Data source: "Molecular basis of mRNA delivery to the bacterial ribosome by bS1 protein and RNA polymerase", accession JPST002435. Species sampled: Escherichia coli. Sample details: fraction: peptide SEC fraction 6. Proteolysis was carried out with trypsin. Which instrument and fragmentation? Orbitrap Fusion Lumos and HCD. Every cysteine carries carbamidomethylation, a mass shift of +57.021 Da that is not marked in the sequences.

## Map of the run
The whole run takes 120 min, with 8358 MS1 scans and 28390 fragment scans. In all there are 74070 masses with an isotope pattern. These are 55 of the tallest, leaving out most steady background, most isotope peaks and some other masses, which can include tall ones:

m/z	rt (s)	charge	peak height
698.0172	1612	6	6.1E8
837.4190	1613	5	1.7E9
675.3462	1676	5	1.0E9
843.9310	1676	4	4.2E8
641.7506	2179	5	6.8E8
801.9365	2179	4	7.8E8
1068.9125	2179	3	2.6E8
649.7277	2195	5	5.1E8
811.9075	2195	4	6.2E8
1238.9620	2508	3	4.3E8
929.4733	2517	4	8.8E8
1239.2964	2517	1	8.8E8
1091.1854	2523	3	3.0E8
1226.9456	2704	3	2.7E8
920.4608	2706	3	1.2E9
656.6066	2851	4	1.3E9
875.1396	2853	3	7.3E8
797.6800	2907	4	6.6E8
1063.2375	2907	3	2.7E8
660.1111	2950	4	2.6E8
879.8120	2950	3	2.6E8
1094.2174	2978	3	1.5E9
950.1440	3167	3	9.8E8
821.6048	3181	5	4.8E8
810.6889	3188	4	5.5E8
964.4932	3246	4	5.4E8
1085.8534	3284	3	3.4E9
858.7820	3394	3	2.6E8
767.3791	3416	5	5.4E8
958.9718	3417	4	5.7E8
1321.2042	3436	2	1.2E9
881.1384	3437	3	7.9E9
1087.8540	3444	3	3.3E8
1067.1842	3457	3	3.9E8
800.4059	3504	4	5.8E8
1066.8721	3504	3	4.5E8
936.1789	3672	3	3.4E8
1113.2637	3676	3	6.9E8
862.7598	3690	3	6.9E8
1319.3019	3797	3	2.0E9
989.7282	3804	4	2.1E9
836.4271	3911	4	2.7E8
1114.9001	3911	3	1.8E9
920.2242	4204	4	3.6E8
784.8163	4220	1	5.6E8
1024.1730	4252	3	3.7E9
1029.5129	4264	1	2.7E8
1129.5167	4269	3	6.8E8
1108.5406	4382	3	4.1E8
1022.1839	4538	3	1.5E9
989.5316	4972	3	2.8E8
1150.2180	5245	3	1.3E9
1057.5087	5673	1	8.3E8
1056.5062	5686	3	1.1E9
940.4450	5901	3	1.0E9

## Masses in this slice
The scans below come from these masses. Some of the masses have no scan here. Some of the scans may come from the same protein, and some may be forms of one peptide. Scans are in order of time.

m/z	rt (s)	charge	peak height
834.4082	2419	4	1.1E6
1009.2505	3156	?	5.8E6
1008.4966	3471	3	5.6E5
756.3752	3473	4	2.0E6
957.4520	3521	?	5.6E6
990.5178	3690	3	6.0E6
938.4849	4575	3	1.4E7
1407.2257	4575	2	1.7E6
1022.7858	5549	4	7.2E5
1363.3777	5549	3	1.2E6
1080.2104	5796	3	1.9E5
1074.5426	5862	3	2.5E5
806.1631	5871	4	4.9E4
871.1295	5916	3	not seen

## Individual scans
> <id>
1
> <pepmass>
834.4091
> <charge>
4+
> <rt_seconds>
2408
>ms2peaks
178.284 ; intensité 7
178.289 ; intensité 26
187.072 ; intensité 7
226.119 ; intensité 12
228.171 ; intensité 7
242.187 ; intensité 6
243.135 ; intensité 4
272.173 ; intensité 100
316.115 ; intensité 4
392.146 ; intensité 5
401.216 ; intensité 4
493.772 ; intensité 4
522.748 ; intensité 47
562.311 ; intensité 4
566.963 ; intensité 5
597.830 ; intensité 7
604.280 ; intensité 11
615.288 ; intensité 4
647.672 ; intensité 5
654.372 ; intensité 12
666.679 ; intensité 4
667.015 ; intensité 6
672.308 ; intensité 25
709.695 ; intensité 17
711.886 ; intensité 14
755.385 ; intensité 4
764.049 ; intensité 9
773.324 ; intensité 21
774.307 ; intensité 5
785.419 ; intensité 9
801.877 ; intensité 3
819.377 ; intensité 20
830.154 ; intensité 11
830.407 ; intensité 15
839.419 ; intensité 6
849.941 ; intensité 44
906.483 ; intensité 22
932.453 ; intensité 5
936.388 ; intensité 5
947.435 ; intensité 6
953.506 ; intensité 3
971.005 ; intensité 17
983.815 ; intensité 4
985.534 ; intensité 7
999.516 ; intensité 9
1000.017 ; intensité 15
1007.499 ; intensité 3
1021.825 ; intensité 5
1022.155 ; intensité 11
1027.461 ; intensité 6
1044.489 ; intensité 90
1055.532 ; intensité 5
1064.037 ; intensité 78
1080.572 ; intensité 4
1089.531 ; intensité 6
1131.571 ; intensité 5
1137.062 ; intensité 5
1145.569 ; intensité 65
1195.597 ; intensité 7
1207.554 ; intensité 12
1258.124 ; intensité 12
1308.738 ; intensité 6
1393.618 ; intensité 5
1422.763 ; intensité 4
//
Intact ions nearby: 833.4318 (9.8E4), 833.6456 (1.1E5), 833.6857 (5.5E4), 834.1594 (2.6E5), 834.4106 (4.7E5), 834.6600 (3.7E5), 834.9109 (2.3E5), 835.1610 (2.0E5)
Proposed peptide: no confident match
A peptide near this m/z would explain some peaks: VKPIRDEDGLAIDFEIEGEYPQFGNNDPR/4 at m/z 834.16, with 228.17 b2, 272.17 y2, 615.29 y5, 672.31 y6, 819.38 y7, 947.44 y8, 953.51 b8, 1044.49 y9, 1207.55 y10, 1393.62 y12, 1422.76 b13

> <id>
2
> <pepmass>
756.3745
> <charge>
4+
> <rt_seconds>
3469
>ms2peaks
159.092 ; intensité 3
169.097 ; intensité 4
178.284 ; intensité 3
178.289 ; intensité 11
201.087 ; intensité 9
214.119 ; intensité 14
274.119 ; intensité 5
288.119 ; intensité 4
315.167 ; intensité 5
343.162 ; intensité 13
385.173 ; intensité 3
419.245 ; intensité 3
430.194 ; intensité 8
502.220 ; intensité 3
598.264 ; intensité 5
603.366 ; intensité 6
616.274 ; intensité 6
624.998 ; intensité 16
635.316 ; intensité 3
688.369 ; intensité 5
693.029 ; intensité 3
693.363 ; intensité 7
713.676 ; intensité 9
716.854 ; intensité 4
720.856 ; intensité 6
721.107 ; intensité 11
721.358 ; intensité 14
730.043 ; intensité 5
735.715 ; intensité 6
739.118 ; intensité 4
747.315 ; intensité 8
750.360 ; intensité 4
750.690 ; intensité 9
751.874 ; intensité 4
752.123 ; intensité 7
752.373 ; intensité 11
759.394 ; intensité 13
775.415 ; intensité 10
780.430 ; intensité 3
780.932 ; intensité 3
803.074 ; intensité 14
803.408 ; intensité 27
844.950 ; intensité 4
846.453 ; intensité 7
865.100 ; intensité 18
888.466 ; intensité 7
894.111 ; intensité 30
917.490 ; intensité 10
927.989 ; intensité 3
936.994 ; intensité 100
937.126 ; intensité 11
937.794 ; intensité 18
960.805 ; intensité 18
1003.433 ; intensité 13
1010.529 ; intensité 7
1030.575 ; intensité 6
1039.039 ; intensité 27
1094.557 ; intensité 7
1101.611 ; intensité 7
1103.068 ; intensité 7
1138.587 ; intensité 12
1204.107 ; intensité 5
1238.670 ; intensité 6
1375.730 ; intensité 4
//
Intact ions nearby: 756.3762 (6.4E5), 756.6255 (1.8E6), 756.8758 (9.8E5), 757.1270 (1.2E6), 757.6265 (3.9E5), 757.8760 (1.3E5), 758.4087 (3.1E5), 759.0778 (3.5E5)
Proposed peptide: AAAESWMAQGFPSEAIHHALAAGDALMLR (prob. 0.99)
Source protein: HTH-type transcriptional regulator MalT (malT, Q8X701)
Assigned peaks: 936.99 y18^2, 894.11 y25^3, 1039.04 y20^2, 803.41 y23^3+i, 865.10 y24^3, 960.81 y27^3, 625.00 y18^3, 721.36 y27^4+2i, 803.07 y23^3, 214.12 b3, 1003.43 b10, 759.39 y22^3, 343.16 b4, 1138.59 y22^2, 721.11 y27^4+i, 937.13 y26^3, 752.37 prec-17^4+i, 775.42 y7, 917.49 y9, 201.09 internal-AE, 430.19 b5, 747.32 b7, 752.12 prec-17^4, 1094.56 y21-17^2, 1101.61 y11, 846.45 y8, 1103.07 y21^2, 1010.53 y19^2, 693.36 y20^3+i, 888.47 y17^2, 616.27 b6, 1238.67 y12, 720.86 y27^4, 603.37 y5, 735.72 y21^3, 1030.58 y10, 1204.11 y23^2, 598.26 b6-18, 315.17 a4, 274.12 internal-SW, 688.37 y13^2, 751.87 prec-18^4, 844.95 y16^2, 1375.73 y13, 288.12 internal-AES, 385.17 internal-PSEA, 635.32 internal-PSEAIH, 927.99 y18-18^2, 780.93 y15^2+i, 780.43 y15^2, 693.03 y20^3, 419.25 y3, 159.09 immonium W

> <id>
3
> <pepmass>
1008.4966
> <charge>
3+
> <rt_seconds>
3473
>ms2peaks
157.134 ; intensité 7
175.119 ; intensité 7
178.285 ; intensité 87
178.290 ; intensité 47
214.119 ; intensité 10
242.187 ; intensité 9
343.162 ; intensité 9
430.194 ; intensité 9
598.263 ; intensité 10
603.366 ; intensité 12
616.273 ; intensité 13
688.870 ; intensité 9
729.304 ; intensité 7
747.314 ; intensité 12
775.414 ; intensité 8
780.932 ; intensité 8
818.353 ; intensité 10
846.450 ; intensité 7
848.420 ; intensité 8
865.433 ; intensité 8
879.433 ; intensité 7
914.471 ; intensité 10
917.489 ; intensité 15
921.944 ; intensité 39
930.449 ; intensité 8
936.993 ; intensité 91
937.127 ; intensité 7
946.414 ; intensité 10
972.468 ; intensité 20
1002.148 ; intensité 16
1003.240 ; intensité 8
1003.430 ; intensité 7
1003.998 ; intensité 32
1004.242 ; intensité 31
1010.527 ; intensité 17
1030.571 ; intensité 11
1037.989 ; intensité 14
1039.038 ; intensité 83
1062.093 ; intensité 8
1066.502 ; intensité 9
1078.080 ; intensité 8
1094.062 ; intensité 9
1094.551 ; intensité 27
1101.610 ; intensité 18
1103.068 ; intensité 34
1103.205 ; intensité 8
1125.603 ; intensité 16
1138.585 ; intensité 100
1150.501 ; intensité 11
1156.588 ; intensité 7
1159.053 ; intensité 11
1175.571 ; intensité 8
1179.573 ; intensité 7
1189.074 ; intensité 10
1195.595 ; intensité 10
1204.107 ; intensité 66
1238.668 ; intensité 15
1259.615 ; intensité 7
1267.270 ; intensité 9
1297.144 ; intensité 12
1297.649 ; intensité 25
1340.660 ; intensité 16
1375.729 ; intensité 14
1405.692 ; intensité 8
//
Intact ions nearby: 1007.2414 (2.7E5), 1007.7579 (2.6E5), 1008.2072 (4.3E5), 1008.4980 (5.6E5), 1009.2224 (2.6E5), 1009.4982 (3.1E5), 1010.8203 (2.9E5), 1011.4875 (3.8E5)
Proposed peptide: AAAESWMAQGFPSEAIHHALAAGDALMLR at M+1 (prob. 0.99)
Source protein: HTH-type transcriptional regulator MalT (malT, Q8X701)
Assigned peaks: 1138.59 y22^2, 936.99 y18^2, 1039.04 y20^2, 1204.11 y23^2, 1103.07 y21^2, 1094.55 y21-17^2, 1297.65 y24^2+i, 1101.61 y11, 1010.53 y19^2, 1340.66 y25^2, 917.49 y9, 1238.67 y12, 1375.73 y13, 616.27 b6, 603.37 y5, 747.31 b7, 1297.14 y24^2, 1030.57 y10, 1150.50 b11, 214.12 b3, 818.35 b8, 1195.60 y23-17^2, 946.41 b9, 598.26 b6-18, 343.16 b4, 1094.06 y21-18^2, 430.19 b5, 775.41 y7, 175.12 y1, 937.13 y26^3, 729.30 b7-18, 1003.43 b10, 846.45 y8

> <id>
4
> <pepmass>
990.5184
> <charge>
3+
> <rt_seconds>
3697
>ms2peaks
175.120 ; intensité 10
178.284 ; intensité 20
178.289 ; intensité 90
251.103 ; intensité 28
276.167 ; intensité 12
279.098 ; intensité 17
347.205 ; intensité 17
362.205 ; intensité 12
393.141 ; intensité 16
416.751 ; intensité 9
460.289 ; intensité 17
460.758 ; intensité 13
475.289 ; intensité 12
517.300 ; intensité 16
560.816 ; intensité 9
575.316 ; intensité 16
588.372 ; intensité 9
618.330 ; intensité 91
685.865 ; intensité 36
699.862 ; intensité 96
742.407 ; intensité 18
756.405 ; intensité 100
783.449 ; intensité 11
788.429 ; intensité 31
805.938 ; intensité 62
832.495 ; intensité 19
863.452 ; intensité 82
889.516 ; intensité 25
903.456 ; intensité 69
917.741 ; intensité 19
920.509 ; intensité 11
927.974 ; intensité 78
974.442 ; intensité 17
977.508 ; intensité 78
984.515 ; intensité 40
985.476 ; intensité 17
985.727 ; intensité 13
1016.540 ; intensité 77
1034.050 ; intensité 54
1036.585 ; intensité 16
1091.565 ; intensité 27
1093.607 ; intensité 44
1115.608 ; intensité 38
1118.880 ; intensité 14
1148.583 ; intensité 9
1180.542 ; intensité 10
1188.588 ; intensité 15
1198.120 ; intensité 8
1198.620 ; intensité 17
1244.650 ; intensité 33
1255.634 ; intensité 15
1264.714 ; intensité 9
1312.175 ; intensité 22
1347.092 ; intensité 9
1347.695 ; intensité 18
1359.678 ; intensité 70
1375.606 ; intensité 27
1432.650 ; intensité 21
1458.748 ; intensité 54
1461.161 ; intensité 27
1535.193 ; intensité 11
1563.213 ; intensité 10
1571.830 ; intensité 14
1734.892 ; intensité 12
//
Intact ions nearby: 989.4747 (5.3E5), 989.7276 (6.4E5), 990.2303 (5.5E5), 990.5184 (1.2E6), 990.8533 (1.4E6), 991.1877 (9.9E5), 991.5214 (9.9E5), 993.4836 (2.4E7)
Proposed peptide: RLAGINASHLSDYLVDEVLDNVDLATR (prob. 0.99)
Source protein: HTH-type transcriptional regulator MalT (malT, Q8X701)
Assigned peaks: 756.41 b14^2, 699.86 b13^2, 618.33 b12^2, 863.45 b16^2, 927.97 b17^2, 977.51 b18^2, 1016.54 y9, 1359.68 y12, 903.46 y8, 805.94 b15^2, 1034.05 b19^2, 1458.75 y13, 984.52 prec-18^3, 1115.61 y10, 1244.65 y11, 788.43 y7, 251.10 internal-DY-28, 1091.57 b20^2, 1312.18 b24^2, 1347.70 b25^2, 460.29 y4, 347.21 y3, 1198.62 b22^2+i, 279.10 internal-DY, 575.32 y5, 517.30 b10^2, 1255.63 b23^2, 1571.83 y14, 460.76 b9^2, 276.17 y2, 1734.89 y15, 920.51 b9, 783.45 b8, 175.12 y1, 560.82 b11^2, 1148.58 b21^2, 1198.12 b22^2

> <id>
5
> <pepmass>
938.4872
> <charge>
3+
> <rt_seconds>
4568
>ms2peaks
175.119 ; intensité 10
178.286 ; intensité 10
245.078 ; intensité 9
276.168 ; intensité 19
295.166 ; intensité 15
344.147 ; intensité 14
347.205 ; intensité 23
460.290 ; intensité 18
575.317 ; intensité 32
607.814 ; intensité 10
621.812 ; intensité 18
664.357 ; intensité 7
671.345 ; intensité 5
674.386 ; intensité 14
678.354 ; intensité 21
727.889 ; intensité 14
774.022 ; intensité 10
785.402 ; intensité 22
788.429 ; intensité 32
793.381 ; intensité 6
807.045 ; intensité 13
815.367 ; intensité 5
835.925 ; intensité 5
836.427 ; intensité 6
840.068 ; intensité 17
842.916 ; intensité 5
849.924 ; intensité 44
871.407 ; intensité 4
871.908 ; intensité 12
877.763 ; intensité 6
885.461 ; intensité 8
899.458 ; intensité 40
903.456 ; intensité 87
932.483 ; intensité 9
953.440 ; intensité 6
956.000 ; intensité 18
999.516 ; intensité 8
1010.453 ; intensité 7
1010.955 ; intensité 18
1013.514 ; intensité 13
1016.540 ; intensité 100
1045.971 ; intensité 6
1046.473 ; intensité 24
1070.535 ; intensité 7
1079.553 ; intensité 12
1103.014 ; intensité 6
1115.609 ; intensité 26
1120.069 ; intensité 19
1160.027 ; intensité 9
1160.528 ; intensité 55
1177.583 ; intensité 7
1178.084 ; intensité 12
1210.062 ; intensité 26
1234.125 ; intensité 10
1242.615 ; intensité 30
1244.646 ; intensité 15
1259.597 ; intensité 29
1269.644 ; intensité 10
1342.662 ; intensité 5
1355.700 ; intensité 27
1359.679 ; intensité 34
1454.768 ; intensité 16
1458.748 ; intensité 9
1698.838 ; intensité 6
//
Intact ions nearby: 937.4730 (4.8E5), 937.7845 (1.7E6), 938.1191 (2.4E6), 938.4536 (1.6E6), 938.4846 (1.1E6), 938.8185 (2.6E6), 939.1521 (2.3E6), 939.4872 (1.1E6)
Against scan 4, the neutral mass is about 156.09 Da lighter. Recurring here: that scan's y5, y7, y8, y9, y10, y11, y12 and y13. Moved by the same mass, divided by the ion's charge: scan 4's b13^2 to 621.81 (b12^2 here), b14^2 to 678.35 (b13^2 here), b15^2 to 727.89 (b14^2 here), b16^2 to 785.40 (b15^2 here), b17^2 to 849.92 (b16^2 here).
Proposed peptide: LAGINASHLSDYLVDEVLDNVDLATR (prob. 0.99)
Source protein: HTH-type transcriptional regulator MalT (malT, Q8X701)
Assigned peaks: 1016.54 y9, 903.46 y8, 849.92 b16^2, 899.46 b17^2, 1359.68 y12, 788.43 y7, 575.32 y5, 1242.62 b12, 1355.70 b13, 1115.61 y10, 347.21 y3, 785.40 b15^2, 678.35 b13^2, 276.17 y2, 1120.07 b21^2, 621.81 b12^2, 956.00 b18^2, 460.29 y4, 1454.77 b14, 1244.65 y11, 727.89 b14^2, 344.15 internal-VDE, 674.39 y6, 1013.51 b19^2, 1079.55 b11, 1178.08 b22^2+i, 1269.64 b24^2, 175.12 y1, 1234.13 b23^2, 245.08 internal-DE, 1458.75 y13, 932.48 prec-18^3, 999.52 y9-17, 1070.54 b20^2, 1177.58 b22^2, 1698.84 b16, 1342.66 y12-17

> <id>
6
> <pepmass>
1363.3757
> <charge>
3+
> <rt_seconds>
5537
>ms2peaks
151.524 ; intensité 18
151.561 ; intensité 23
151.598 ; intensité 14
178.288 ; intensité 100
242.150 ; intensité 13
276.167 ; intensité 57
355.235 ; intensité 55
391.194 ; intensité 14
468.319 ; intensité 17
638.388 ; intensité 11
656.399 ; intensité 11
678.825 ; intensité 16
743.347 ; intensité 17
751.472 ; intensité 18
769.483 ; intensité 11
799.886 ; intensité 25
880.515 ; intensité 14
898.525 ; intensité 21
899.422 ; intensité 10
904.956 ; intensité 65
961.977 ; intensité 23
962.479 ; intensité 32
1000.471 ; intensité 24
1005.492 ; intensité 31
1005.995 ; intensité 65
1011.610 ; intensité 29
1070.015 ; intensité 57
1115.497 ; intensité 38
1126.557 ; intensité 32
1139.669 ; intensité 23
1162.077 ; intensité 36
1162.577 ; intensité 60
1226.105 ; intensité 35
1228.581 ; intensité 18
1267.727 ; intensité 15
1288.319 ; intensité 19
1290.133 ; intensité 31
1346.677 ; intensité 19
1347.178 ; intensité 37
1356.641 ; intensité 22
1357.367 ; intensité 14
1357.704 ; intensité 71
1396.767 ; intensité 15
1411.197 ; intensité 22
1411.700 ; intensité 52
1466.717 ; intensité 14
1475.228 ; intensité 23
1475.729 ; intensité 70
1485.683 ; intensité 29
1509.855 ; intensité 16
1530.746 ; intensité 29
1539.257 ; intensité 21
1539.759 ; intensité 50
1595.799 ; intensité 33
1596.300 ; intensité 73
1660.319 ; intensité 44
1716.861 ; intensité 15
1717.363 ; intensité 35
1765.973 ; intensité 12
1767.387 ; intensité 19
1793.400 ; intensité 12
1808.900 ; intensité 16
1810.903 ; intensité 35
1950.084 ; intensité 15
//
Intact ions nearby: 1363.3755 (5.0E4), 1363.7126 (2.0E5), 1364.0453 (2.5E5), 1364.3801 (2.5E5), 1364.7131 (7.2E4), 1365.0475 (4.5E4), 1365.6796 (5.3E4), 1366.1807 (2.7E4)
Proposed peptide: LLQLSTLELQQELQQALESNPLLEQIDTHEEIDTR (prob. 0.99)
Source protein: RNA polymerase sigma-54 factor (rpoN, P24255)
Assigned peaks: 1596.30 y27^2+i, 1357.70 prec-17^3, 1475.73 y25^2+i, 904.96 y15^2, 1006.00 y17^2+i, 1162.58 y20^2+i, 276.17 y2, 1070.02 y18^2, 355.24 b3, 1411.70 y24^2+i, 1539.76 y26^2+i, 1660.32 y28^2, 1115.50 y9, 1347.18 y23^2+i, 1162.08 y20^2, 1717.36 y29^2+i, 1810.90 y31^2, 1226.11 y21^2, 1595.80 y27^2, 962.48 y16^2+i, 1126.56 y19^2, 1005.49 y17^2, 1290.13 y22^2, 1011.61 b9, 1485.68 y12, 1530.75 y26-17^2, 799.89 y13^2, 1000.47 y8, 1139.67 b10, 1475.23 y25^2, 961.98 y16^2, 1411.20 y24^2, 1356.64 y11, 898.53 b8, 1539.26 y26^2, 1346.68 y23^2, 1767.39 y30^2, 1228.58 y10, 751.47 b7-18, 743.35 y12^2, 468.32 b4, 678.83 y11^2, 1808.90 y15, 1509.86 b13, 1396.77 b12, 1267.73 b11, 1716.86 y29^2, 1950.08 b17, 1357.37 prec-18^3, 880.52 b8-18, 391.19 y3, 1466.72 y25-17^2, 242.15 internal-LQ, 1765.97 b15, 638.39 b6-18, 769.48 b7, 656.40 b6, 899.42 y7

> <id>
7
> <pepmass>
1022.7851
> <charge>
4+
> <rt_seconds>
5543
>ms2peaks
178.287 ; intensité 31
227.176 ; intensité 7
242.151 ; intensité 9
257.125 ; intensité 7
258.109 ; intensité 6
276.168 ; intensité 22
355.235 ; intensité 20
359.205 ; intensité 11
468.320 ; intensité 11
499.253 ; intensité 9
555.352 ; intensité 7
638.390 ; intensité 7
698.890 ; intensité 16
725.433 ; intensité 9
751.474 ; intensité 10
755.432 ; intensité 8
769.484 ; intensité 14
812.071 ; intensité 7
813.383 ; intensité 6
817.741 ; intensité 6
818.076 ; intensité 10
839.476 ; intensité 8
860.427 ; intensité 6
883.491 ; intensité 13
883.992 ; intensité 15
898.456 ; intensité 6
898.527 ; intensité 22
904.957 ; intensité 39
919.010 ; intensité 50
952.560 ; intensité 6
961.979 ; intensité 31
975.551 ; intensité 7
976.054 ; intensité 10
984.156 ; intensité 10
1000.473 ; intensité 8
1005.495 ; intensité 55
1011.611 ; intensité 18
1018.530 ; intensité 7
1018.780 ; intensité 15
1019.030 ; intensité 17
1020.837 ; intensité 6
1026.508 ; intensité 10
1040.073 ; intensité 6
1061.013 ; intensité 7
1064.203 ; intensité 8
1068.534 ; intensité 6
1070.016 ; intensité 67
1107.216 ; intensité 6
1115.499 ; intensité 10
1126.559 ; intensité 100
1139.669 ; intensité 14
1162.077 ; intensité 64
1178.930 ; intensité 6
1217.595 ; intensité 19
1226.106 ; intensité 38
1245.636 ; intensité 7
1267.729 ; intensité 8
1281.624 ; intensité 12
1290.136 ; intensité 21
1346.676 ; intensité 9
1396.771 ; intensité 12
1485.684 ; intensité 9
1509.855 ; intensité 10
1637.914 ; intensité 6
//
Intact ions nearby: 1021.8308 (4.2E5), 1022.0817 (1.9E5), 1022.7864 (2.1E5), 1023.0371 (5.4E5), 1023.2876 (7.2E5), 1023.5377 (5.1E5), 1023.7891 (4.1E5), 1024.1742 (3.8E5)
The same neutral mass as scan 6, in a different charge state and at about the same time. The peaks in common include that scan's y16^2, y17^2, y18^2, y19^2, y20^2, y21^2, y22^2 and y23^2.
Proposed peptide: LLQLSTLELQQELQQALESNPLLEQIDTHEEIDTR (prob. 0.99)
Source protein: RNA polymerase sigma-54 factor (rpoN, P24255)
Assigned peaks: 1126.56 y19^2, 1070.02 y18^2, 1162.08 y20^2, 1005.50 y17^2, 904.96 y15^2, 1226.11 y21^2, 961.98 y16^2, 898.53 b8, 276.17 y2, 1290.14 y22^2, 355.24 b3, 1217.60 y21-17^2, 1011.61 b9, 1019.03 prec-17^4+2i, 1018.78 prec-17^4+i, 1139.67 b10, 769.48 b7, 1281.62 y22-17^2, 1396.77 b12, 468.32 b4, 751.47 b7-18, 1115.50 y9, 818.08 y21^3+i, 1509.86 b13, 1026.51 y26^3, 1485.68 y12, 242.15 internal-LQ, 499.25 internal-ELQQ, 1346.68 y23^2, 1267.73 b11, 1000.47 y8, 1064.20 y27^3, 1018.53 prec-17^4, 555.35 b5, 257.13 internal-QQ, 638.39 b6-18, 227.18 b2, 1061.01 y18-18^2, 860.43 y22^3, 1107.22 y28^3, 258.11 internal-QE, 1637.91 b14, 817.74 y21^3

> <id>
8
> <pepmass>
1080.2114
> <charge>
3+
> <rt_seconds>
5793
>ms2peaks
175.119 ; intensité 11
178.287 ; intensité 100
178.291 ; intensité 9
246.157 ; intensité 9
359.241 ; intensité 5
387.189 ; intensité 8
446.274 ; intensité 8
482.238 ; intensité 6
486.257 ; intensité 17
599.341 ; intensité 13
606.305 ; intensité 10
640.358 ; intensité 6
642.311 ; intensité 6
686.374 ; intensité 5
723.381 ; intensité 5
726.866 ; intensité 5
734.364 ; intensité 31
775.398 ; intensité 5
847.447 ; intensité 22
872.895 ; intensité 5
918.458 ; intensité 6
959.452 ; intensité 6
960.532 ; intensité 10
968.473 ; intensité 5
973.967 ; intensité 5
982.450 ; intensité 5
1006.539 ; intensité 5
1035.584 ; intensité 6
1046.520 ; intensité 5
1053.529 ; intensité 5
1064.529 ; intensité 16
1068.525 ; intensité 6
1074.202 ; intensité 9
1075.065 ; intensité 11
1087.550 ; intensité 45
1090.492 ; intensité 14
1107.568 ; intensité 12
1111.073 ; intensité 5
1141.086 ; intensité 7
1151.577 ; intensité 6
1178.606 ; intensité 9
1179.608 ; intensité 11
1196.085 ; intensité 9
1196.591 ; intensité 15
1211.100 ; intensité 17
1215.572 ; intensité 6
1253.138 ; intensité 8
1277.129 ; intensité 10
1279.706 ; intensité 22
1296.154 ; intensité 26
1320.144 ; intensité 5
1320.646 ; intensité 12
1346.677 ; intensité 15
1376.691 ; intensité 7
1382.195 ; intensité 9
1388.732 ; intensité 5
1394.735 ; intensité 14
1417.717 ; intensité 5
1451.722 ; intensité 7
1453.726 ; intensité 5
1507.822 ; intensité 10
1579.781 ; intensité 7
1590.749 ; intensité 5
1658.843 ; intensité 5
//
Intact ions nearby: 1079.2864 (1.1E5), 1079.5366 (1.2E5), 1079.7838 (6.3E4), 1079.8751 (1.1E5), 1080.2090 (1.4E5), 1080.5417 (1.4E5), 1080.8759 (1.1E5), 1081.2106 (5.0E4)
Proposed peptide: SGIEVLSSYQPQQQLQCLAM[+15.9949]LIQCSLAR at M+1 (prob. 0.99)
Source protein: HTH-type transcriptional regulator MalT (malT, Q8X701)
Assigned peaks: 1087.55 y18^2, 734.36 y6, 847.45 y7, 486.26 b5, 1064.53 b10, 599.34 b6, 1107.57 y9, 1320.65 y22^2+i, 175.12 y1, 1179.61 y10+i, 606.31 y5, 960.53 y8, 246.16 y2, 1074.20 prec-17^3, 1178.61 y10, 446.27 y4, 387.19 b4, 1579.78 y13, 1376.69 y23^2, 1451.72 y12, 918.46 b9-18, 482.24 internal-QPQQ, 1151.58 y19^2, 1046.52 b10-18, 1320.14 y22^2, 359.24 y3, 686.37 b7, 1658.84 b15, 723.38 internal-PQQQLQ

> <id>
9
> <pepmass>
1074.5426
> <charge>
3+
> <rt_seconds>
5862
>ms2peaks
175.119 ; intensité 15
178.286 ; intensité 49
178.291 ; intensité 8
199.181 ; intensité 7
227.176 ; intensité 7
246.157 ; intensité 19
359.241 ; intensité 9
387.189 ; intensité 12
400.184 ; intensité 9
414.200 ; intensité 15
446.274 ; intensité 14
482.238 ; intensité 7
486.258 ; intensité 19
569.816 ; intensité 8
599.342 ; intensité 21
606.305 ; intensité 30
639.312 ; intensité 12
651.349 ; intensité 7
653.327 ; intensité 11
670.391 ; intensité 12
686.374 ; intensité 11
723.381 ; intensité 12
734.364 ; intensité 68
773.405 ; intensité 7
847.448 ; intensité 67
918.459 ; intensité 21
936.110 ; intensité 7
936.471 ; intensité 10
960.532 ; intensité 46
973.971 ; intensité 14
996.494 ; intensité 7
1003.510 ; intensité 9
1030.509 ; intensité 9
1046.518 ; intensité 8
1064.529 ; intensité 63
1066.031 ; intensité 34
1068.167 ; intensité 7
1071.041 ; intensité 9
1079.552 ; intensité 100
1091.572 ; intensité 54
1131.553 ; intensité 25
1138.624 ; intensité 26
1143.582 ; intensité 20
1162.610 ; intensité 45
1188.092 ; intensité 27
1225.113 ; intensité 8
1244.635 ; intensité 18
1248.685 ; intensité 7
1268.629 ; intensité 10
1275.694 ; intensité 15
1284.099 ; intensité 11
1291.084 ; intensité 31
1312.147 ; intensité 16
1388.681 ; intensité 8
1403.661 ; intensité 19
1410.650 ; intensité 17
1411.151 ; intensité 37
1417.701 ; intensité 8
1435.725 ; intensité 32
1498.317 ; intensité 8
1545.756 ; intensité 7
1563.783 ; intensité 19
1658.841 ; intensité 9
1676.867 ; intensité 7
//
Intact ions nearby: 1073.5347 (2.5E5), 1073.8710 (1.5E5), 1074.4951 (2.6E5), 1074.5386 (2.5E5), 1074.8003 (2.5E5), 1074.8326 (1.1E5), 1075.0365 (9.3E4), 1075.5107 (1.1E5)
Proposed peptide: SGIEVLSSYQPQQQLQCLAMLIQCSLAR (prob. 0.99)
Source protein: HTH-type transcriptional regulator MalT (malT, Q8X701)
Assigned peaks: 1079.55 y18^2, 734.36 y6, 847.45 y7, 1064.53 b10, 1091.57 y9, 960.53 y8, 1162.61 y10, 1435.73 y12, 606.31 y5, 918.46 b9-18, 599.34 b6, 1143.58 y19^2, 1563.78 y13, 486.26 b5, 246.16 y2, 1312.15 y22^2, 175.12 y1, 1275.69 y11, 446.27 y4, 723.38 internal-PQQQLQ, 387.19 b4, 686.37 b7, 936.47 b9, 1268.63 y21^2, 1071.04 y18-17^2, 359.24 y3, 1658.84 b15, 1225.11 y20^2, 1046.52 b10-18, 1417.70 b13, 199.18 internal-LI-28, 227.18 internal-LI, 482.24 internal-QPQQ, 1676.87 y14, 1545.76 b14, 773.41 b8

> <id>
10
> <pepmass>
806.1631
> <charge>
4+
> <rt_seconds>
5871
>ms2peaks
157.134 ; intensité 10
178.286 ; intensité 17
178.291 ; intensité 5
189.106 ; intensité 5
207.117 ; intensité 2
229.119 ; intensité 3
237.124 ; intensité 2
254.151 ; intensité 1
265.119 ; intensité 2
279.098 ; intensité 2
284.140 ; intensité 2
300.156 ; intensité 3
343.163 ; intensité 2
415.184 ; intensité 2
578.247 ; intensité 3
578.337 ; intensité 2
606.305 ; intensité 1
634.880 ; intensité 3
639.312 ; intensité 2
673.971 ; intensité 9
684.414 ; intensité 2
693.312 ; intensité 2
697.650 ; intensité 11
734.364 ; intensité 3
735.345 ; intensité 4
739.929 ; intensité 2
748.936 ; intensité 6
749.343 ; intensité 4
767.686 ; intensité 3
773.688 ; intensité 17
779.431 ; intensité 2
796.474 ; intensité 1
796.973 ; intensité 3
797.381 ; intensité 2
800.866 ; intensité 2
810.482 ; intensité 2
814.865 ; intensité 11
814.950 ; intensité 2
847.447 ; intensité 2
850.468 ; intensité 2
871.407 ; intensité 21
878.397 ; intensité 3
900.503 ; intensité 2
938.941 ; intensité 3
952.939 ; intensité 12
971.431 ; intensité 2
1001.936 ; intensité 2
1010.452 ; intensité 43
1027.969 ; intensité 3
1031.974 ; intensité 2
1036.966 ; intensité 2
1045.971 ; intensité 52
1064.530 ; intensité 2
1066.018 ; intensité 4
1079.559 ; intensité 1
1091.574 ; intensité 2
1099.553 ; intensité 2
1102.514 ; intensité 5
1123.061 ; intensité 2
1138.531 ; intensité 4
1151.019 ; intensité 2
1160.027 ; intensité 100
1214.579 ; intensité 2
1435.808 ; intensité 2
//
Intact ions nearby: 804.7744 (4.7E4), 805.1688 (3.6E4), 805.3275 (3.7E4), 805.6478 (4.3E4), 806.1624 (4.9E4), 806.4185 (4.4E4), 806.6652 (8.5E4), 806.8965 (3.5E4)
The same neutral mass as scan 9, in a different charge state and at about the same time. Shared peaks include that scan's b10, y5, y6, y7, y9 and y18^2.
Proposed peptide: SGIEVLSSYQPQQQLQCLAMLIQCSLAR (prob. 0.60); or none of these (prob. 0.40)
Source protein: HTH-type transcriptional regulator MalT (malT, Q8X701), if the peptide is right
Assigned peaks: 734.36 y6, 847.45 y7, 1064.53 b10, 1091.57 y9, 1079.56 y18^2, 606.31 y5

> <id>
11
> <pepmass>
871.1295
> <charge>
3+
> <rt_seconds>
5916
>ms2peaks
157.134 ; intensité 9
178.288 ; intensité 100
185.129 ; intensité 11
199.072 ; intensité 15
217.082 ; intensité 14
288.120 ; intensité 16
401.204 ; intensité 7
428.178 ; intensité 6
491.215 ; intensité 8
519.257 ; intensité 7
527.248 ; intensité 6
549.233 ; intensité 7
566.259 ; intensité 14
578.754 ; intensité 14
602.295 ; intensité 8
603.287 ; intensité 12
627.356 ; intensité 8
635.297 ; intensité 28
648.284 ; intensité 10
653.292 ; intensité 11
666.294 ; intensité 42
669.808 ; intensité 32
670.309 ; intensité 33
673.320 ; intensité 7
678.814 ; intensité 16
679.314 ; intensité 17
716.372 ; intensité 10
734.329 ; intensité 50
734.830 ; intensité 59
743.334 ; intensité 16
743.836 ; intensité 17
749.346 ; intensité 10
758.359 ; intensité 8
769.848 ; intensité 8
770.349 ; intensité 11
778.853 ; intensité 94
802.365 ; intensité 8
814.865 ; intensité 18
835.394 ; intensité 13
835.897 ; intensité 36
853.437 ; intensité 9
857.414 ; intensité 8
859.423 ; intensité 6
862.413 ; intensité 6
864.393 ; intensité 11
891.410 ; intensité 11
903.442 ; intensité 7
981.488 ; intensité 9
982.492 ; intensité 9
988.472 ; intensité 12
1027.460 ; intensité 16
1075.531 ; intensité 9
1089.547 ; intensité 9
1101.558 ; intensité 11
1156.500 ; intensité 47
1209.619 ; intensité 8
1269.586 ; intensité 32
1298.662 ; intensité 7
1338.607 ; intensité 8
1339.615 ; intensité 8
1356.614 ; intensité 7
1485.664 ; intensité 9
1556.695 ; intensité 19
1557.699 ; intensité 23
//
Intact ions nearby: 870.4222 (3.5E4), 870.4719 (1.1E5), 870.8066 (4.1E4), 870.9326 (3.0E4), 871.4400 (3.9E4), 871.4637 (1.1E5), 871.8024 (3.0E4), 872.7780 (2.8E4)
Proposed peptide: AQILLGEFEPAEIVLEE[+14.0157]LNENAR (prob. 0.35); or none of these (prob. 0.65)
Source protein: HTH-type transcriptional regulator MalT (malT, Q8X701), if the peptide is right
Assigned peaks: 603.29 y5, 988.47 y8, 1101.56 y9, 716.37 y6, 1298.66 b12, 859.42 y7

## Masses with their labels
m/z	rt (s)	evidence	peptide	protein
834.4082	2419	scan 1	no label	-
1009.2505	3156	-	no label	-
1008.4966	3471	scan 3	AAAESWMAQGFPSEAIHHALAAGDALMLR at M+1	malT
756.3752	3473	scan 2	AAAESWMAQGFPSEAIHHALAAGDALMLR	malT
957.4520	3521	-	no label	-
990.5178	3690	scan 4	RLAGINASHLSDYLVDEVLDNVDLATR	malT
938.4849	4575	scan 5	LAGINASHLSDYLVDEVLDNVDLATR	malT
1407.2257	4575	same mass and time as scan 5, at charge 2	LAGINASHLSDYLVDEVLDNVDLATR	malT
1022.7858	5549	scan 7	LLQLSTLELQQELQQALESNPLLEQIDTHEEIDTR	rpoN
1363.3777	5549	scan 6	LLQLSTLELQQELQQALESNPLLEQIDTHEEIDTR	rpoN
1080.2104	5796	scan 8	SGIEVLSSYQPQQQLQCLAM[+15.9949]LIQCSLAR at M+1	malT
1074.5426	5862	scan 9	SGIEVLSSYQPQQQLQCLAMLIQCSLAR	malT
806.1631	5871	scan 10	SGIEVLSSYQPQQQLQCLAMLIQCSLAR (uncertain)	malT, if the peptide is right
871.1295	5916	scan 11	AQILLGEFEPAEIVLEE[+14.0157]LNENAR (only a guess)	malT, if the peptide is right

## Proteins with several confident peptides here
- Scans 2, 3, 4, 5, 8 and 9: 4 peptides of HTH-type transcriptional regulator MalT (malT, Q8X701). These scans cover residues 242-268, 346-374 and 595-622 of its 901 residues. Scans 10 and 11 may belong here too.